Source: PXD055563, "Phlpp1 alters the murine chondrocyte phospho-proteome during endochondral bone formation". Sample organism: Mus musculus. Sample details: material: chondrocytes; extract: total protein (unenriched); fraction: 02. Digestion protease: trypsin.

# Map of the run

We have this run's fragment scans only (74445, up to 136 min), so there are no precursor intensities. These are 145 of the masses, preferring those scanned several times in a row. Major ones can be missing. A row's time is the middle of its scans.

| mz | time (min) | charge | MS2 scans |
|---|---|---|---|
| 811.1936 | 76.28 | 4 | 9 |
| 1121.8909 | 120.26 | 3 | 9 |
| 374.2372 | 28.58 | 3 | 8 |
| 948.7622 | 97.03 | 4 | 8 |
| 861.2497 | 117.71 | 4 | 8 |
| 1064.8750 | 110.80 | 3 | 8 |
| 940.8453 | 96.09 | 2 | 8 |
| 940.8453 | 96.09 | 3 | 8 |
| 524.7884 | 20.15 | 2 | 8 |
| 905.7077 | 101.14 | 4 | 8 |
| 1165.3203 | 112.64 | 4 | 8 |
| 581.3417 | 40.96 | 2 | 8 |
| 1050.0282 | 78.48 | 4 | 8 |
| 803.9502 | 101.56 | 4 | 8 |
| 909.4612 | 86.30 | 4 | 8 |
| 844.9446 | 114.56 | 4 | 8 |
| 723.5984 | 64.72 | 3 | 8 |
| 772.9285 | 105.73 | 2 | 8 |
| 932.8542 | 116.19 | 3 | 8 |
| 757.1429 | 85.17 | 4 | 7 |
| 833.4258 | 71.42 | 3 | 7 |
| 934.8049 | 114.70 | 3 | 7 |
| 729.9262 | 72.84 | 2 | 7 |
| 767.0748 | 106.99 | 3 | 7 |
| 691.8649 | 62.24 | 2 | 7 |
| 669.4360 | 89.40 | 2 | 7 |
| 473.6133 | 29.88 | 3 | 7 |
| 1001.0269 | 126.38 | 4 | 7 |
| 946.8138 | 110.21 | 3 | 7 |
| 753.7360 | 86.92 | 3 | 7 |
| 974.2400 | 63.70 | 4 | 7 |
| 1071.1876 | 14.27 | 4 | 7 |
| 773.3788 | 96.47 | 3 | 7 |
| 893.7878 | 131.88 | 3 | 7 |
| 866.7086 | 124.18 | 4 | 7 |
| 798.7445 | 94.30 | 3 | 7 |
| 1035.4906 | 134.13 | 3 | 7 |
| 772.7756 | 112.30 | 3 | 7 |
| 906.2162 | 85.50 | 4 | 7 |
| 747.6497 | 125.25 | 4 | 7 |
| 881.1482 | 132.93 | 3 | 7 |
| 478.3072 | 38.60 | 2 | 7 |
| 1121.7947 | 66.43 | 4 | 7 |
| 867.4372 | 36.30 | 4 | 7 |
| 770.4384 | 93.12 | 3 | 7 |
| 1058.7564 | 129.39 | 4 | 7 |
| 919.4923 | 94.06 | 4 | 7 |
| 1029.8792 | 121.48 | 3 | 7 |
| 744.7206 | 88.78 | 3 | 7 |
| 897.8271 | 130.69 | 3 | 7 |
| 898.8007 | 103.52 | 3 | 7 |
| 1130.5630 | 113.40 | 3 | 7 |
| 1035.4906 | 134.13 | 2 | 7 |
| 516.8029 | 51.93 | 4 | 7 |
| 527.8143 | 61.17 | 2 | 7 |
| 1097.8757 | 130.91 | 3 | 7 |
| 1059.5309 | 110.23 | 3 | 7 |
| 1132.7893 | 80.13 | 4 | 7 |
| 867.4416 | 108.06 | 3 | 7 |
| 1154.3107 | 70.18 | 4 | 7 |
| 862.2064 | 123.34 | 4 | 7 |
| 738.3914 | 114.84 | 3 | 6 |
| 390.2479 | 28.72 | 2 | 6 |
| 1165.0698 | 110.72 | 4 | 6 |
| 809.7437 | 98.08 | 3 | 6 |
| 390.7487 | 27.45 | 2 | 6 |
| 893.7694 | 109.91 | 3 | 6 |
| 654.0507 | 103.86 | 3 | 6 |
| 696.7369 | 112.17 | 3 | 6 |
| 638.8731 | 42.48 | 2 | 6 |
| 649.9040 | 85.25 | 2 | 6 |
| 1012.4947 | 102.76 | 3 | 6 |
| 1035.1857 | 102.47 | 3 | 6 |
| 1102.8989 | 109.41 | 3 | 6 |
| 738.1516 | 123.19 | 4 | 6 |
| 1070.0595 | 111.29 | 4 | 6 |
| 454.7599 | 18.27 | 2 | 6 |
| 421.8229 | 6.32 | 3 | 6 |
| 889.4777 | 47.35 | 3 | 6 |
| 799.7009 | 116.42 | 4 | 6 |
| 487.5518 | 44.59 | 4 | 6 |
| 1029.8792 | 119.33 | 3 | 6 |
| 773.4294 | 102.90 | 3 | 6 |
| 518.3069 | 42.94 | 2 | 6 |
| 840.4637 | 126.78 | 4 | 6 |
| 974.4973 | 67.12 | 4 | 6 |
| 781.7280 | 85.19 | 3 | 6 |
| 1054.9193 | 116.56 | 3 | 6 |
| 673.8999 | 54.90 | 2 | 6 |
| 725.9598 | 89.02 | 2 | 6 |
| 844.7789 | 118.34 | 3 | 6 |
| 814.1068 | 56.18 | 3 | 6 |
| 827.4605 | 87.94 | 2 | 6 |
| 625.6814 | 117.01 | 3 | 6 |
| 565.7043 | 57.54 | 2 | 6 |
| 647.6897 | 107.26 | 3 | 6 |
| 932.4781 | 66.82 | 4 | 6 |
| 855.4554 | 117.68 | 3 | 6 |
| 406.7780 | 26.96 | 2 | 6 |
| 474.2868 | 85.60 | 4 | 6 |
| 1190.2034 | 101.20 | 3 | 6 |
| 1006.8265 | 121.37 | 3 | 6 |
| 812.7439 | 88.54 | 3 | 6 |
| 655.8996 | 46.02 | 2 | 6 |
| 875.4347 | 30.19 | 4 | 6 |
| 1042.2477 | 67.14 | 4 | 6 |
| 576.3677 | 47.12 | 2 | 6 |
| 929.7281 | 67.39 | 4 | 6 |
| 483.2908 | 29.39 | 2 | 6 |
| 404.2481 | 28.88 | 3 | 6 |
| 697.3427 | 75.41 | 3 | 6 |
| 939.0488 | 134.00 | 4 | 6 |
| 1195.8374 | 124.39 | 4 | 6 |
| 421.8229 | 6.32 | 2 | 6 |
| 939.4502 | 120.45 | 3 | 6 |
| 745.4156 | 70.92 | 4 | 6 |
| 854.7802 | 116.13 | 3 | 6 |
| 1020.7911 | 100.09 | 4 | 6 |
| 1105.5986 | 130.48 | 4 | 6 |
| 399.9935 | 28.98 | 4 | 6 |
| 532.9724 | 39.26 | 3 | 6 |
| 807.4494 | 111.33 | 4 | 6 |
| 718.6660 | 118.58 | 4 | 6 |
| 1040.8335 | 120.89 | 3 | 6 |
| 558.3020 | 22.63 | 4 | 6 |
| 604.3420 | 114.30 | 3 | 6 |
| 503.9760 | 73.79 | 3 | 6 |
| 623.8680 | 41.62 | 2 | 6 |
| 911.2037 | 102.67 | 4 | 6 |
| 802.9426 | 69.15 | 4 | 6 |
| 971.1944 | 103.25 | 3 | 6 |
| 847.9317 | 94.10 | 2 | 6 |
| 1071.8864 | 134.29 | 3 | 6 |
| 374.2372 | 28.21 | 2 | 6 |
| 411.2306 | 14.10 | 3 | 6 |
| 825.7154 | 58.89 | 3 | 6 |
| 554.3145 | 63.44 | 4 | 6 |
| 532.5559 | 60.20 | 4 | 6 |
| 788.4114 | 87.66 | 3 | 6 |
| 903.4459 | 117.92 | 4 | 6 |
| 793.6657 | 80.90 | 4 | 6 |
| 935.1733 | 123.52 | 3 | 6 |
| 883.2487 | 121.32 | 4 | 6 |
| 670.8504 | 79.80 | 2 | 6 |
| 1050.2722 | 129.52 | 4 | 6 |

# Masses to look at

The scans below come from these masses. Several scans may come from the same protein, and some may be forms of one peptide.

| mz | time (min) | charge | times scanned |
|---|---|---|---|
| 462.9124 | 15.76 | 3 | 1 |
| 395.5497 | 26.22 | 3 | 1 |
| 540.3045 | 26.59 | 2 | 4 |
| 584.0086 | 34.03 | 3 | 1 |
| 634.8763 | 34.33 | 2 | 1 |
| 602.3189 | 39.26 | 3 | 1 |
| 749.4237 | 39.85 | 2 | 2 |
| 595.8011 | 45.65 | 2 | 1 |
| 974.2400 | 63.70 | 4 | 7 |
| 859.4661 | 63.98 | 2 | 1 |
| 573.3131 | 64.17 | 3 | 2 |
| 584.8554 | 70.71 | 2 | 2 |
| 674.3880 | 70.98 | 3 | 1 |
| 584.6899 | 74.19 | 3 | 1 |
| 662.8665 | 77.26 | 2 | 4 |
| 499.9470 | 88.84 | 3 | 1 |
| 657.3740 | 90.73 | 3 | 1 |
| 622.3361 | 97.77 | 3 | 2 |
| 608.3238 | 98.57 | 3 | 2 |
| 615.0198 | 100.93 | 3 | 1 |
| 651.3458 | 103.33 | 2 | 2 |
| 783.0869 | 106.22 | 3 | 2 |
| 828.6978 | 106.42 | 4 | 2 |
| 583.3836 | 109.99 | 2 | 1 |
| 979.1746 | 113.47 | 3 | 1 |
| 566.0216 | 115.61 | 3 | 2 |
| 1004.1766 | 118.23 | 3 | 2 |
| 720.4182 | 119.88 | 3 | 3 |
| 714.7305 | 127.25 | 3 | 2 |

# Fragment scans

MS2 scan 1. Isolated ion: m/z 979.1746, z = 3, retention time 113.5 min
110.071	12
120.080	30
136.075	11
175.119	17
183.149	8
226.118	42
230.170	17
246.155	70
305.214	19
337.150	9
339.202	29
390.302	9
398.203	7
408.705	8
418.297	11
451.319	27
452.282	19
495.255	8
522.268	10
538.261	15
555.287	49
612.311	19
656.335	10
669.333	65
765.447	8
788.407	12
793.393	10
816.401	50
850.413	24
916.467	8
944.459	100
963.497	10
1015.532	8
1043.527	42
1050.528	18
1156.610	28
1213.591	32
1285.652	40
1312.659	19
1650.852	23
Explained peaks:
mz,ion
175.119,y1
246.155,y2
555.287,y5
656.335,y6
793.393,y7
850.413,y8
963.497,y9
1050.528,y10
1213.591,y11
1312.659,y12
1650.852,y15
452.282,b1
612.311,b2
669.333,b3
816.401,b4
944.459,b5
1043.527,b6
1156.610,b7
1285.652,b8
538.261,y5-NH3
788.407,a4
916.467,a5
1015.532,a6
226.118,PQ internal
339.202,PQL internal
110.071,imm H
120.080,imm F
136.075,imm Y
305.214,whole tag
Candidate peptides:
1. (tmtpro)-FC(cam)GFQVLEPQLVYSIGHTPPDAR: 99%

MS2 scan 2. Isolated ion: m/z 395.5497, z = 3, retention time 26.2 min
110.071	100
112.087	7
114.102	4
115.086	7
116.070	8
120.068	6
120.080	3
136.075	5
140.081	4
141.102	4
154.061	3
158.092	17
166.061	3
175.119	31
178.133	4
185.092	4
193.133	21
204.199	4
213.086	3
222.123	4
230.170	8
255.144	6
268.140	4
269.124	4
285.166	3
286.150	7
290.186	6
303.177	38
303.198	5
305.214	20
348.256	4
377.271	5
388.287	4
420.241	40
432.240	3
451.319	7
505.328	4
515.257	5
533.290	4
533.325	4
Explained peaks:
mz,ion
175.119,y1
303.177,y2
515.257,y4
420.241,b1
533.325,b2
158.092,y1-NH3
285.166,y2-H2O
286.150,y2-NH3
505.328,a2
185.092,PD-CO internal
213.086,PD internal
110.071,imm H
112.087,imm R-NH3
305.214,whole tag
Candidate peptides:
1. (tmtpro)-DLHPDQR: 95%

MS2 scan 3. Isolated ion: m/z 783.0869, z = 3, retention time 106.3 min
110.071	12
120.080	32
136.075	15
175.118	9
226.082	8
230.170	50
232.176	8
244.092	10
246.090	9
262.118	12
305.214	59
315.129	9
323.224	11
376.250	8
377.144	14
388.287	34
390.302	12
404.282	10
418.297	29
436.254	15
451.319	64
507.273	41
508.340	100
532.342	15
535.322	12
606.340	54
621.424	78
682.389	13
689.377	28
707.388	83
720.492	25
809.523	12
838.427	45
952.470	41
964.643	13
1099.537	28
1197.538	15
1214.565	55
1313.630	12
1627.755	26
Explained peaks:
mz,ion
451.319,y1
508.340,y2
621.424,y3
720.492,y4
507.273,b2
606.340,b3
707.388,b4
838.427,b5
952.470,b6
1099.537,b7
1214.565,b8
1313.630,b9
1627.755,b12
689.377,b4-H2O
1197.538,b8-NH3
226.082,EN-H2O internal
244.092,EN internal
246.090,MN internal
262.118,NF internal
315.129,ENA internal
377.144,NFD internal
120.080,imm F
305.214,whole tag
Candidate peptides:
1. (tmtpro)-SDVTMNFDVENAVLGK(tmtpro): 99%

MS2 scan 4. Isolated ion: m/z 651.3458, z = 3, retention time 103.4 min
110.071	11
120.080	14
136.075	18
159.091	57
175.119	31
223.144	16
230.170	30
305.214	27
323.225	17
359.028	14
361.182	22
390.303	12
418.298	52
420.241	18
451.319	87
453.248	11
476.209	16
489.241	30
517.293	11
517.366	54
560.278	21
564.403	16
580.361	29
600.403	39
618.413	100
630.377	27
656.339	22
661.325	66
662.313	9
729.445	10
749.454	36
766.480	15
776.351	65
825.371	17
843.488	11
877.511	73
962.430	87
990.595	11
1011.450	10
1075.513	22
Explained peaks:
mz,ion
175.119,y1
489.241,y4
560.278,y5
661.325,y6
776.351,y7
962.430,y8
1075.513,y9
418.298,b1
517.366,b2
618.413,b3
749.454,b4
877.511,b5
990.595,b6
600.403,b3-H2O
390.303,a1
159.091,imm W
305.214,whole tag
Candidate peptides:
1. (tmtpro)-LVTMQIWDTAGQER: 99%

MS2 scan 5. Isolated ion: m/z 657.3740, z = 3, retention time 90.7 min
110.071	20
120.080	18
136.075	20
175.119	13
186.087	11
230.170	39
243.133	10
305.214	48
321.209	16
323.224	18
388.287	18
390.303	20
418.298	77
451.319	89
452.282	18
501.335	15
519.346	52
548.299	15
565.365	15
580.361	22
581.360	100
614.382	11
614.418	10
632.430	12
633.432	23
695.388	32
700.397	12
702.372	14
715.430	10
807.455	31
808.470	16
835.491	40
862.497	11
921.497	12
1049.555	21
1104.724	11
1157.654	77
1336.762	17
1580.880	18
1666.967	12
Explained peaks:
mz,ion
451.319,y1
580.361,y2
695.388,y3
808.470,y4
418.298,b1
581.360,b2
807.455,b4
921.497,b6
1049.555,b7
390.303,a1
186.087,GQ internal
136.075,imm Y
305.214,whole tag
Candidate peptides:
1. (tmtpro)-LYPEGGQLLDEK(tmtpro): 99%

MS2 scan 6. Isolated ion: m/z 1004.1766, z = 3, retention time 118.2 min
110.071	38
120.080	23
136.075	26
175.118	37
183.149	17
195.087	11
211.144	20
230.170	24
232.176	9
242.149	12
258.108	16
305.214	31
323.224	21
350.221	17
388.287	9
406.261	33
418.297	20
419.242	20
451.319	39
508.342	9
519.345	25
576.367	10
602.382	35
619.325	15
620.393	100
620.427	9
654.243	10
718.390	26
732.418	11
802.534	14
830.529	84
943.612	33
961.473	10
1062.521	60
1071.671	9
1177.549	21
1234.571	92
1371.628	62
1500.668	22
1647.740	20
Explained peaks:
mz,ion
175.118,y1
419.242,y3
619.325,y5
718.390,y6
961.473,y8
1062.521,y9
1177.549,y10
1234.571,y11
1371.628,y12
1500.668,y13
1647.740,y14
406.261,b1
519.345,b2
620.393,b3
830.529,b5
943.612,b6
1071.671,b7
602.382,b3-H2O
802.534,a5
183.149,PI-CO internal
195.087,HG internal
211.144,PI internal
242.149,IQ internal
258.108,QE internal
110.071,imm H
120.080,imm F
136.075,imm Y
305.214,whole tag
Candidate peptides:
1. (tmtpro)-TLTPIIQEYFEHGDTNEVAEMLR: 99%

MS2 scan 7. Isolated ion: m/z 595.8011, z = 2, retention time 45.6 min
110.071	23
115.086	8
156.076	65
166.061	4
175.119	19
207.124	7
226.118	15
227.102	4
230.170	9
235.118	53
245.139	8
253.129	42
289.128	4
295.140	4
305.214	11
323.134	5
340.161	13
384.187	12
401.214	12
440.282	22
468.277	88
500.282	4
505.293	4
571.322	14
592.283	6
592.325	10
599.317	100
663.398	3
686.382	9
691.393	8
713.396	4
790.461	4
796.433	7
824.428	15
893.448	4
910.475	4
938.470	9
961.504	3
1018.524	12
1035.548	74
Explained peaks:
mz,ion
156.076,y1
253.129,y2
592.283,y5
468.277,b1
599.317,b2
824.428,b4
938.470,b5
235.118,y2-H2O
440.282,a1
571.322,a2
796.433,a4
910.475,a5
226.118,PQ internal
340.161,PQN internal
110.071,imm H
305.214,whole tag
Candidate peptides:
1. (tmtpro)-YMPQNPH: 95%

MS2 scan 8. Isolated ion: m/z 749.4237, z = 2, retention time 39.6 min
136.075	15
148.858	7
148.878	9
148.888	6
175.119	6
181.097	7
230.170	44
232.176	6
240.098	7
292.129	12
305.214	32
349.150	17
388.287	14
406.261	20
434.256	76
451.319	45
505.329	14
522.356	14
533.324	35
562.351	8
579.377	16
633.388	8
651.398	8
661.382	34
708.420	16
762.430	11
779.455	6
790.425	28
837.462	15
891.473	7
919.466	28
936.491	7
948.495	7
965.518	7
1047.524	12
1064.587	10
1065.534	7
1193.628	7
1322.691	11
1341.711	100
Explained peaks:
mz,ion
451.319,y1
579.377,y2
708.420,y3
837.462,y4
965.518,y5
1064.587,y6
434.256,b1
533.324,b2
661.382,b3
790.425,b4
919.466,b5
1047.524,b6
562.351,y2-NH3
948.495,y5-NH3
406.261,a1
505.329,a2
633.388,a3
762.430,a4
891.473,a5
305.214,whole tag
Candidate peptides:
1. (tmtpro)-EVQEEQK(tmtpro): 99%

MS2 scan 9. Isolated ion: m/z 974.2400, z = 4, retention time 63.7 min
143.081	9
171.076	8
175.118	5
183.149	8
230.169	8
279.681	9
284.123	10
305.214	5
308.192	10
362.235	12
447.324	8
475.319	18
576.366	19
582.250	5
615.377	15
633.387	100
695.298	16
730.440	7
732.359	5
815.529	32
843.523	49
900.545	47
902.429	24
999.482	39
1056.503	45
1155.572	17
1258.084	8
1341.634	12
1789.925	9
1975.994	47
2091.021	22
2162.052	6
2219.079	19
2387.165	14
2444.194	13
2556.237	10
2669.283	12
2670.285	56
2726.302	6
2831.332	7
Explained peaks:
mz,ion
175.118,y1
576.366,b3
633.387,b4
615.377,b4-H2O
305.214,whole tag
Candidate peptides:
1. (tmtpro)-VTAGDSEVEAAAQAAGIHDAILSFPEGYETQVGER isolated at M+1: 30%
2. (tmtpro)-PAGEEMEMLEASGGVREAPEEAGPWHLGIDLRR: 20%

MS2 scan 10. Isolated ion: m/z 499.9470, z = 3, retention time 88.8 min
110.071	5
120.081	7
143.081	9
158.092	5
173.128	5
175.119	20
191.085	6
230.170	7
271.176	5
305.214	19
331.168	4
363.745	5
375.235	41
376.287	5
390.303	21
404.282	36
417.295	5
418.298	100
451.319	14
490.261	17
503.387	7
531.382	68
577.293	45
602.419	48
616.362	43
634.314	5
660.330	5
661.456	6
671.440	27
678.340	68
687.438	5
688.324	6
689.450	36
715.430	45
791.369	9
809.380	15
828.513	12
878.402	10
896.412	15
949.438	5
Explained peaks:
mz,ion
175.119,y1
375.235,y3
490.261,y4
577.293,y5
678.340,y6
809.380,y7
896.412,y8
418.298,b1
531.382,b2
602.419,b3
689.450,b4
158.092,y1-NH3
271.176,y2-NH3
660.330,y6-H2O
791.369,y7-H2O
878.402,y8-H2O
949.438,y9-H2O
671.440,b4-H2O
390.303,a1
503.387,a2
661.456,a4
305.214,whole tag
Candidate peptides:
1. (tmtpro)-LIASMTSDSLR: 99%

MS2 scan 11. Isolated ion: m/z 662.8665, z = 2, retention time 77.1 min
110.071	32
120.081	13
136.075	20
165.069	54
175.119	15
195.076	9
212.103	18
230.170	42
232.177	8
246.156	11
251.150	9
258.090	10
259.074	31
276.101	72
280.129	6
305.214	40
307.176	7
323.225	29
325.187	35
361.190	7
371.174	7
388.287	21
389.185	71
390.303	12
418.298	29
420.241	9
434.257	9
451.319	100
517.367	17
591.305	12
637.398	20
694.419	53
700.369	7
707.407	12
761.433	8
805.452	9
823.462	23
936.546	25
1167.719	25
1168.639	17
Explained peaks:
mz,ion
451.319,y1
637.398,y2
694.419,y3
823.462,y4
936.546,y5
276.101,b2
389.185,b3
805.452,y4-H2O
212.103,b2-CH4SO
258.090,b2-H2O
259.074,b2-NH3
325.187,b3-CH4SO
371.174,b3-H2O
361.190,a3
305.214,whole tag
Candidate peptides:
1. M(ox)QILEGWK(tmtpro): 99%

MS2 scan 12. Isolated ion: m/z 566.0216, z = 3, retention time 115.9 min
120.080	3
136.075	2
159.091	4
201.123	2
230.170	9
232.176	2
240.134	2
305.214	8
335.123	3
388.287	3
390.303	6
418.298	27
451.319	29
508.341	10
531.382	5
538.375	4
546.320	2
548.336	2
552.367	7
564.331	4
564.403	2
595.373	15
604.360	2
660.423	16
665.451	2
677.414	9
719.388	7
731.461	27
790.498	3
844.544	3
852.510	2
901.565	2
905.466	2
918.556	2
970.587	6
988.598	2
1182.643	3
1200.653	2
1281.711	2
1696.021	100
Explained peaks:
mz,ion
451.319,y1
508.341,y2
595.373,y3
852.510,y6
418.298,b1
531.382,b2
660.423,b3
731.461,b4
844.544,b5
901.565,b6
988.598,b7
970.587,b7-H2O
390.303,a1
201.123,SL internal
305.214,whole tag
Candidate peptides:
1. (tmtpro)-LLEAIGSLSGK(tmtpro): 99%

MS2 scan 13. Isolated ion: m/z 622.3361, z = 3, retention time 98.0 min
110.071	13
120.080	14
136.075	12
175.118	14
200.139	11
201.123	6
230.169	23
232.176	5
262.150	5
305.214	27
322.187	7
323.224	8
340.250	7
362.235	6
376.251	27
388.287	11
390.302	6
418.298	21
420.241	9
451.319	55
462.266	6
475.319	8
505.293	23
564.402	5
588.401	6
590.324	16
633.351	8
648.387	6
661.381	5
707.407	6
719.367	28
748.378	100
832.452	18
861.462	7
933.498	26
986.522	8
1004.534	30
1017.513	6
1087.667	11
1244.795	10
Explained peaks:
mz,ion
175.118,y1
262.150,y2
462.266,y4
590.324,y5
719.367,y6
832.452,y7
933.498,y8
1004.534,y9
376.251,b1
505.293,b2
633.351,b3
748.378,b4
861.462,b5
986.522,y9-H2O
201.123,SI internal
305.214,whole tag
Candidate peptides:
1. (tmtpro)-AEQDIATLEQSISR: 99%

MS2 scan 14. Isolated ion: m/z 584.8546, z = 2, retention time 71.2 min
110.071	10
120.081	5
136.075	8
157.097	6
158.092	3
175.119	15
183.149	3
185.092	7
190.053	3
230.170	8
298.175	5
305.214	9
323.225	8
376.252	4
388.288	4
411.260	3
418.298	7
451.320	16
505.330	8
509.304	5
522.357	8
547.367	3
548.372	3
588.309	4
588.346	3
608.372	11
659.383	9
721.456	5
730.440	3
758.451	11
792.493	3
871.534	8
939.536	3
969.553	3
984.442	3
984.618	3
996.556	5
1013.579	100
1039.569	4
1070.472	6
Explained peaks:
mz,ion
175.119,y1
509.304,b2
608.372,b3
721.456,b4
792.493,b5
158.092,y1-NH3
120.081,imm F
305.214,whole tag
Candidate peptides:
1. (tmtpro)-GFVIATTR: 90%

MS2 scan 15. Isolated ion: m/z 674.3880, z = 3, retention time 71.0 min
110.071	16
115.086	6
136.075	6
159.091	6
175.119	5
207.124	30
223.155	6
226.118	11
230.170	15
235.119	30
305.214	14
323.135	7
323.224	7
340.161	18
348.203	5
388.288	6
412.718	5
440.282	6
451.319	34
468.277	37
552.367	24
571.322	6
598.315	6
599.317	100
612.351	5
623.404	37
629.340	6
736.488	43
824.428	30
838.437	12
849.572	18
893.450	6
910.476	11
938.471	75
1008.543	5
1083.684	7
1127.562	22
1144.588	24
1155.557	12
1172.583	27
Compared with scan 7, the neutral mass is about 830.55 Da heavier. The peaks in common include scan 7's b1, b2, b4 and b5. Shifted by that mass: that scan's y2 to 1083.684 (y7 here).
Explained peaks:
mz,ion
451.319,y1
552.367,y2
623.404,y3
736.488,y4
849.572,y5
1083.684,y7
468.277,b1
599.317,b2
824.428,b4
938.471,b5
1172.583,b7
1155.557,b7-NH3
440.282,a1
571.322,a2
910.476,a5
1144.588,a7
207.124,PH-CO internal
226.118,PQ internal
235.119,PH internal
340.161,PQN internal
348.203,PHI internal
110.071,imm H
136.075,imm Y
305.214,whole tag
Candidate peptides:
1. (tmtpro)-YMPQNPHIIATK(tmtpro): 99%

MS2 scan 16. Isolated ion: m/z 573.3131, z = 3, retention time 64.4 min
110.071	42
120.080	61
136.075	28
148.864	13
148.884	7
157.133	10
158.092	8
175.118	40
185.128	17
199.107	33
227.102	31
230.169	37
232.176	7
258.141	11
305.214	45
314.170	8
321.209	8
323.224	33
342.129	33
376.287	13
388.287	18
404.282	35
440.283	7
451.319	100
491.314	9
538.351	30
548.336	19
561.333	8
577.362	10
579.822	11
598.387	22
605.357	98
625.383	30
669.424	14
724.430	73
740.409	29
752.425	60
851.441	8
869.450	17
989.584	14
Explained peaks:
mz,ion
451.319,y1
538.351,y2
625.383,y3
740.409,y4
869.450,y5
404.282,b1
491.314,b2
548.336,b3
605.357,b4
752.425,b5
851.441,y5-H2O
376.287,a1
577.362,a4
724.430,a5
199.107,PE-CO internal
227.102,PE internal
342.129,PED internal
120.080,imm F
305.214,whole tag
Candidate peptides:
1. (tmtpro)-VSGGFPEDSSK(tmtpro): 99%

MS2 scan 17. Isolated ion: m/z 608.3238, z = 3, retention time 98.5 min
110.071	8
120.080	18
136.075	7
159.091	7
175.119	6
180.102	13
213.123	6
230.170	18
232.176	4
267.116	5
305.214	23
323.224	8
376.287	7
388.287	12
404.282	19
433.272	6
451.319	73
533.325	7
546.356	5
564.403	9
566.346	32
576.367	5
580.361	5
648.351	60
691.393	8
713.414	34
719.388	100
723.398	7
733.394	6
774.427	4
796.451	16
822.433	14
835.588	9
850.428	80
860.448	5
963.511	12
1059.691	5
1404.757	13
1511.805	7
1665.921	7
Explained peaks:
mz,ion
451.319,y1
566.346,y2
713.414,y3
860.448,y4
404.282,b1
533.325,b2
648.351,b3
719.388,b4
850.428,b5
963.511,b6
796.451,y4-CH4SO
376.287,a1
691.393,a4
822.433,a5
120.080,imm F
305.214,whole tag
Candidate peptides:
1. (tmtpro)-VEDAMLM(ox)FDK(tmtpro): 99%

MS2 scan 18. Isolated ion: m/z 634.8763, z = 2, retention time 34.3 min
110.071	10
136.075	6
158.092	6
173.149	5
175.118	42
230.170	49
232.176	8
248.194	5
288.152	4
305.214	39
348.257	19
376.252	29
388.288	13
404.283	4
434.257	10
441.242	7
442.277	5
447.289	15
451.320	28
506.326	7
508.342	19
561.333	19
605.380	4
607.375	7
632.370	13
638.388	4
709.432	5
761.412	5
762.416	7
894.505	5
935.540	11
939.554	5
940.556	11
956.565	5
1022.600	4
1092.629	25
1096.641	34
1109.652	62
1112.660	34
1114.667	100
Explained peaks:
mz,ion
451.320,y1
508.342,y2
376.252,b1
447.289,b2
561.333,b3
632.370,b4
761.412,b5
348.257,a1
305.214,whole tag
Candidate peptides:
1. (tmtpro)-AANAEGK(tmtpro): 99%

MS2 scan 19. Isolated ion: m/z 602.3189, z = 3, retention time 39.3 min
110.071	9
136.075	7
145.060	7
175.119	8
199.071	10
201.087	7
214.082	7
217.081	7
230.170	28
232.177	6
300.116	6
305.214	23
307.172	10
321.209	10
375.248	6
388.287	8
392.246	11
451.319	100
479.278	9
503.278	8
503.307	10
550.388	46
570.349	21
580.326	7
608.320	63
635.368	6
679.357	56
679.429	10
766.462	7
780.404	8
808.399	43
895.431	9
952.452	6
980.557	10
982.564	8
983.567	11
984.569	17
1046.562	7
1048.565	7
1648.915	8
Explained peaks:
mz,ion
451.319,y1
550.388,y2
679.429,y3
766.462,y4
392.246,b1
479.278,b2
608.320,b3
679.357,b4
808.399,b5
895.431,b6
952.452,b7
580.326,a3
780.404,a5
145.060,SG internal
199.071,SE-H2O internal
201.087,EA internal
217.081,SE internal
305.214,whole tag
Candidate peptides:
1. (tmtpro)-SSEAESGSSEVK(tmtpro): 99%

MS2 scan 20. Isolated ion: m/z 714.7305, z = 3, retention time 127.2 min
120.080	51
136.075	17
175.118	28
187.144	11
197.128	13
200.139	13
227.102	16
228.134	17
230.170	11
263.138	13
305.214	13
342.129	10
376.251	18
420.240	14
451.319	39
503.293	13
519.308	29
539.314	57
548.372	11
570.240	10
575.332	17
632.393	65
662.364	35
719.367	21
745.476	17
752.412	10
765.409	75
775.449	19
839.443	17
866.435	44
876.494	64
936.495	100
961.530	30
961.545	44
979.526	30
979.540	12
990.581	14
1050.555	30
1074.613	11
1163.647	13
Explained peaks:
mz,ion
175.118,y1
503.293,y4
719.367,y6
866.435,y7
979.526,y8
1050.555,y9
376.251,b1
539.314,b2
765.409,b4
979.540,b6
961.530,b6-H2O
1074.613,b7-H2O
227.102,PE internal
120.080,imm F
136.075,imm Y
305.214,whole tag
Candidate peptides:
1. (tmtpro)-AYPELTLAIFSEISQR: 99%

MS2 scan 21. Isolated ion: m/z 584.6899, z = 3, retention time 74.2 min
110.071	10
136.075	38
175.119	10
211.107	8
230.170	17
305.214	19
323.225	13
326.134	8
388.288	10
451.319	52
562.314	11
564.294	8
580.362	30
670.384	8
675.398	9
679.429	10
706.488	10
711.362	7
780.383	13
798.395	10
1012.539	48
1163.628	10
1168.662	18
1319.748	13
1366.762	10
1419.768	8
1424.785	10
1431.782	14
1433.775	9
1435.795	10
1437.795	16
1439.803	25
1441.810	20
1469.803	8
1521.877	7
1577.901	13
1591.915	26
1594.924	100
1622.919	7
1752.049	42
Explained peaks:
mz,ion
451.319,y1
706.488,y3
562.314,b2
675.398,b3
1752.049,parent
305.214,whole tag
Candidate peptides:
1. (tmtpro)-QELLEEVRK(tmtpro): 90%

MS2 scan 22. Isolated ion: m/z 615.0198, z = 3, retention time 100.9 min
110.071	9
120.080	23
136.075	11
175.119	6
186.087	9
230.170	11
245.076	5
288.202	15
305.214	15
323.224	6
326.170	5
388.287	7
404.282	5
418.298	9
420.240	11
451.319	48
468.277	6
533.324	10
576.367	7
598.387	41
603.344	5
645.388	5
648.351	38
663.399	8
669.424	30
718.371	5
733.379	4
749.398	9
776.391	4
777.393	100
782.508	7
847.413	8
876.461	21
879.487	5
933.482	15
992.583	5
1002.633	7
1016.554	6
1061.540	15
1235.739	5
Explained peaks:
mz,ion
451.319,y1
598.387,y2
669.424,y3
782.508,y4
420.240,b1
533.324,b2
648.351,b3
777.393,b4
876.461,b5
933.482,b6
1061.540,b7
749.398,a4
186.087,GQ internal
245.076,DE internal
120.080,imm F
305.214,whole tag
Candidate peptides:
1. (tmtpro)-DLDEVGQLAFK(tmtpro): 99%

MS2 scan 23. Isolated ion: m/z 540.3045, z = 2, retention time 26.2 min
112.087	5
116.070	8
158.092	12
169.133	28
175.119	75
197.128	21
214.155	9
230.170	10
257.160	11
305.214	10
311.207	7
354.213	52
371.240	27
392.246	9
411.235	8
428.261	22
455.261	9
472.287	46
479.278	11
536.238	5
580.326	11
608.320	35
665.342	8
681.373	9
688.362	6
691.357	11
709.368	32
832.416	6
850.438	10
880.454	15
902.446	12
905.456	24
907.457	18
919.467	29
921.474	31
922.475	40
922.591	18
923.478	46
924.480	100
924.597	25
Explained peaks:
mz,ion
175.119,y1
371.240,y3
472.287,y4
688.362,y6
392.246,b1
479.278,b2
608.320,b3
709.368,b4
158.092,y1-NH3
257.160,y2-NH3
354.213,y3-NH3
455.261,y4-NH3
691.357,b4-H2O
580.326,a3
681.373,a4
112.087,imm R-NH3
305.214,whole tag
Candidate peptides:
1. (tmtpro)-SSETPVR: 99%

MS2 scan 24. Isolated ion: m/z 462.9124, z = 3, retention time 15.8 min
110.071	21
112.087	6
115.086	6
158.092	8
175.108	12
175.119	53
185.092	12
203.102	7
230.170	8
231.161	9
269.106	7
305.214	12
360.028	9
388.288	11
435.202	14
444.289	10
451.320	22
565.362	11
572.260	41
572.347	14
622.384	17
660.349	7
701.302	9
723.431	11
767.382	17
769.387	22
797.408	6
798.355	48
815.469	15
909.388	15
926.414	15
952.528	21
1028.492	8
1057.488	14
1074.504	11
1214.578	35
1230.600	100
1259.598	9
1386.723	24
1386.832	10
Explained peaks:
mz,ion
175.119,y1
435.202,y3
572.260,y4
701.302,y5
798.355,y6
926.414,y7
231.161,b1^2
815.469,b4
952.528,b5
158.092,y1-NH3
909.388,y7-NH3
572.347,b2-NH3
1386.723,parent
110.071,imm H
112.087,imm R-NH3
305.214,whole tag
Candidate peptides:
1. (tmtpro)-RQPEHMER: 99%

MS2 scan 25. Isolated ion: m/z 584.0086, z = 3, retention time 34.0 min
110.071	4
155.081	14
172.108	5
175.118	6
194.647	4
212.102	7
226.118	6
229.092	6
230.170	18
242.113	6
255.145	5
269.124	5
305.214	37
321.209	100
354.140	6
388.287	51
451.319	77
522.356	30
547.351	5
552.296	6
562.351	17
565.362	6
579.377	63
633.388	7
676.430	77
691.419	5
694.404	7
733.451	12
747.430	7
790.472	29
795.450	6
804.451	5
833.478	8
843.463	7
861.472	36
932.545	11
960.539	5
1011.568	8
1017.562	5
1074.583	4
Explained peaks:
mz,ion
451.319,y1
522.356,y2
579.377,y3
676.430,y4
733.451,y5
790.472,y6
562.351,b2
633.388,b3
747.430,b5
804.451,b6
861.472,b7
960.539,b8
1017.562,b9
1074.583,b10
843.463,b7-H2O
833.478,a7
932.545,a8
155.081,GP internal
212.102,GGP internal
226.118,PGA internal
229.092,GGGG internal
269.124,GGPG internal
305.214,whole tag
Candidate peptides:
1. K(tmtpro)EAGGGGVGGPGAK(tmtpro): 90%
2. (tmtpro)-KEAGGGGVGGPGAK(tmtpro): 10%

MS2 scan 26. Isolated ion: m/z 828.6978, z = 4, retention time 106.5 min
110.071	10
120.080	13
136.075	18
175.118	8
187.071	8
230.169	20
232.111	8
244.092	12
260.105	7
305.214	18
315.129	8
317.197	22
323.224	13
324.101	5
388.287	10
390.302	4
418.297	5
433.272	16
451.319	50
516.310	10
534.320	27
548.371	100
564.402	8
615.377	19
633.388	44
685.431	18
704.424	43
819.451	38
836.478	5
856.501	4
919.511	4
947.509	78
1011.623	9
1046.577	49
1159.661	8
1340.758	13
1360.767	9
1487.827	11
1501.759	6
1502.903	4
Explained peaks:
mz,ion
451.319,y1
548.371,y2
685.431,y3
1011.623,y7
1340.758,y10
1487.827,y11
433.272,b1
534.320,b2
633.388,b3
704.424,b4
819.451,b5
947.509,b6
1046.577,b7
1159.661,b8
516.310,b2-H2O
615.377,b3-H2O
919.511,a6
187.071,AD internal
232.111,C(cam)V-CO internal
244.092,DQ internal
260.105,C(cam)V internal
315.129,ADQ internal
324.101,YC(cam) internal
110.071,imm H
120.080,imm F
136.075,imm Y
305.214,whole tag
Candidate peptides:
1. (tmtpro)-QTVADQVLVGSYC(cam)VFSNQGGLVHPK(tmtpro): 99%

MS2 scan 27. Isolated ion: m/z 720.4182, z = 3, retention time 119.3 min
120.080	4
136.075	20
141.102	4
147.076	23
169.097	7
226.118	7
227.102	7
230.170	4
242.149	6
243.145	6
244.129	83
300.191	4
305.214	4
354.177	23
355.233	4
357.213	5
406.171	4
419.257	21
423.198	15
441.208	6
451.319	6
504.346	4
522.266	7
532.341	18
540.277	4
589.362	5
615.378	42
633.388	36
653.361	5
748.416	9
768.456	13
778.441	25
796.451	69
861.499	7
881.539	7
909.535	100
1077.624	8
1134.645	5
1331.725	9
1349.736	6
Explained peaks:
mz,ion
147.076,y1
244.129,y2
357.213,y3
419.257,b1
532.341,b2
633.388,b3
796.451,b4
909.535,b5
1077.624,b7
1134.645,b8
1349.736,b10
226.118,y2-H2O
227.102,y2-NH3
615.378,b3-H2O
778.441,b4-H2O
1331.725,b10-H2O
504.346,a2
768.456,a4
881.539,a5
141.102,PA-CO internal
169.097,PA internal
242.149,LQ internal
300.191,SVL internal
354.177,PAGQ internal
355.233,LLQ internal
441.208,PAGQS internal
540.277,PAGQSV internal
136.075,imm Y
305.214,whole tag
Candidate peptides:
1. (tmtpro)-NITYLPAGQSVLLQLPQ: 99%

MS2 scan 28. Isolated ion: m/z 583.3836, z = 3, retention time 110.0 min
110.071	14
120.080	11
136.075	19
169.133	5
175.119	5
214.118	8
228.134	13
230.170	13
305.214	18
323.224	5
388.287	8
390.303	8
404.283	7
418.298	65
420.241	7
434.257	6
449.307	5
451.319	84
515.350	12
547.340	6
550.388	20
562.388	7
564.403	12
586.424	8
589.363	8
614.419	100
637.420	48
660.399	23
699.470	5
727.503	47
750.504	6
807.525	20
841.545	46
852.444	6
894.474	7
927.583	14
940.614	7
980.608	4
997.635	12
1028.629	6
Explained peaks:
mz,ion
451.319,y1
550.388,y2
637.420,y3
750.504,y4
807.525,y5
418.298,b1
515.350,b2
614.419,b3
727.503,b4
841.545,b5
940.614,b6
997.635,b7
980.608,b7-NH3
390.303,a1
586.424,a3
214.118,NV internal
228.134,IN internal
305.214,whole tag
Candidate peptides:
1. (tmtpro)-LPVINVGISVK(tmtpro) isolated at M+1: 99%

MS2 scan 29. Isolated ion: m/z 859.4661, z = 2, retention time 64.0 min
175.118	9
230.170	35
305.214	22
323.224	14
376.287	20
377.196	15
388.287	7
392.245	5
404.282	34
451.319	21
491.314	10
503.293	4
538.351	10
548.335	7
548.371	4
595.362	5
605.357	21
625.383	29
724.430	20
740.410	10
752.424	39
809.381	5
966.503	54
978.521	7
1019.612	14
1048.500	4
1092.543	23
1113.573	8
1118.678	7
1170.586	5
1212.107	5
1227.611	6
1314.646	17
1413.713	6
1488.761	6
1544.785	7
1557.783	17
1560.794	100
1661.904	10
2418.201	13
Same neutral mass as scan 16, in a different charge state and at about the same time. Recurring here: scan 16's b2, b3, b4, b5, y1, y2, y3 and y4.
Explained peaks:
mz,ion
451.319,y1
538.351,y2
625.383,y3
740.410,y4
966.503,y6
1113.573,y7
1170.586,y8
1227.611,y9
1314.646,y10
404.282,b1
491.314,b2
548.335,b3
605.357,b4
752.424,b5
978.521,b7
376.287,a1
724.430,a5
305.214,whole tag
Candidate peptides:
1. (tmtpro)-VSGGFPEDSSK(tmtpro): 99%

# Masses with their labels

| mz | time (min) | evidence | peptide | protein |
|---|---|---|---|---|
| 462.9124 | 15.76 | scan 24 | (tmtpro)-RQPEHMER | Vasp |
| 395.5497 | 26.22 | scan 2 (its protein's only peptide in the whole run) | (tmtpro)-DLHPDQR | Epg5 (rests on one peptide) |
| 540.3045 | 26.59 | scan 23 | (tmtpro)-SSETPVR | F13a1 |
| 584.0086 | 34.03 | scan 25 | K(tmtpro)EAGGGGVGGPGAK(tmtpro) (site uncertain) | Serbp1 |
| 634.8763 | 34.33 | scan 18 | (tmtpro)-AANAEGK(tmtpro) | Dnttip2 |
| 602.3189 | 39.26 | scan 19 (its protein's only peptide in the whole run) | (tmtpro)-SSEAESGSSEVK(tmtpro) | Mrps22 (rests on one peptide) |
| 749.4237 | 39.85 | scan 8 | (tmtpro)-EVQEEQK(tmtpro) | Nqo1 |
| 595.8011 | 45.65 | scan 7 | (tmtpro)-YMPQNPH | Rbbp7 |
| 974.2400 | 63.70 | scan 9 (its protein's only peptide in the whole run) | (tmtpro)-VTAGDSEVEAAAQAAGIHDAILSFPEGYETQVGER isolated at M+1 (only a guess) | Abcb6, if the peptide is right (rests on one peptide) |
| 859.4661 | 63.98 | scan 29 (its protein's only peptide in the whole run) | (tmtpro)-VSGGFPEDSSK(tmtpro) | Stx7 (rests on one peptide) |
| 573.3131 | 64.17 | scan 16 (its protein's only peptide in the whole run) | (tmtpro)-VSGGFPEDSSK(tmtpro) | Stx7 (rests on one peptide) |
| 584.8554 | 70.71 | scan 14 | (tmtpro)-GFVIATTR | Vps18 |
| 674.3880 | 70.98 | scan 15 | (tmtpro)-YMPQNPHIIATK(tmtpro) | Rbbp7 |
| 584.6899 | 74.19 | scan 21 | (tmtpro)-QELLEEVRK(tmtpro) | Vasp |
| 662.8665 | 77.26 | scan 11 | M(ox)QILEGWK(tmtpro) | Nqo1 |
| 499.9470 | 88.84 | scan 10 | (tmtpro)-LIASMTSDSLR | F13a1 |
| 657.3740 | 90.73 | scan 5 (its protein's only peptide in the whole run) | (tmtpro)-LYPEGGQLLDEK(tmtpro) | Sesn2 (rests on one peptide) |
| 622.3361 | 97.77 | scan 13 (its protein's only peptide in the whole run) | (tmtpro)-AEQDIATLEQSISR | Lrrfip2 (rests on one peptide) |
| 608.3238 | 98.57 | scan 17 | (tmtpro)-VEDAMLM(ox)FDK(tmtpro) | Msi2 |
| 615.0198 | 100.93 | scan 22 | (tmtpro)-DLDEVGQLAFK(tmtpro) | Ascc3 |
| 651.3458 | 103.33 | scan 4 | (tmtpro)-LVTMQIWDTAGQER | Rab7a |
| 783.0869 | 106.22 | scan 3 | (tmtpro)-SDVTMNFDVENAVLGK(tmtpro) | F13a1 |
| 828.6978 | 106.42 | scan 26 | (tmtpro)-QTVADQVLVGSYC(cam)VFSNQGGLVHPK(tmtpro) | Eif6 |
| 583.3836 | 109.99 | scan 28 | (tmtpro)-LPVINVGISVK(tmtpro) isolated at M+1 | Ascc3 |
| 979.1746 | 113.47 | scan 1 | (tmtpro)-FC(cam)GFQVLEPQLVYSIGHTPPDAR | Nqo1 |
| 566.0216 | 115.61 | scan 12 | (tmtpro)-LLEAIGSLSGK(tmtpro) | Utp14a |
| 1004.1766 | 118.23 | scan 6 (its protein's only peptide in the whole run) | (tmtpro)-TLTPIIQEYFEHGDTNEVAEMLR | Pdcd4 (rests on one peptide) |
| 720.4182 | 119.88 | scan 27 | (tmtpro)-NITYLPAGQSVLLQLPQ | Phb1 |
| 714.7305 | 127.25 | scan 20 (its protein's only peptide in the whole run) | (tmtpro)-AYPELTLAIFSEISQR | Fryl (rests on one peptide) |

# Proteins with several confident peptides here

- Scans 1, 8 and 11: 3 peptides of NAD(P)H dehydrogenase [quinone] 1 (Nqo1, Q64669). These scans cover residues 179-209 and 242-248 of its 274 residues.
- Scans 3, 10 and 23: 3 peptides of Coagulation factor XIII A chain (F13a1, Q8BH61). These scans cover residues 305-311, 517-532 and 706-716 of its 732 residues.
- Scans 7 and 15: 2 peptides of Histone-binding protein RBBP7 (Rbbp7, Q60973). These scans cover residues 131-142 of its 425 residues.
- Scans 21 and 24: 2 peptides of Vasodilator-stimulated phosphoprotein (Vasp, P70460). These scans cover residues 143-150 and 344-352 of its 375 residues.
- Scans 22 and 28: 2 peptides of Activating signal cointegrator 1 complex subunit 3 (Ascc3, E9PZJ8). These scans cover residues 463-473 and 2034-2044 of its 2198 residues.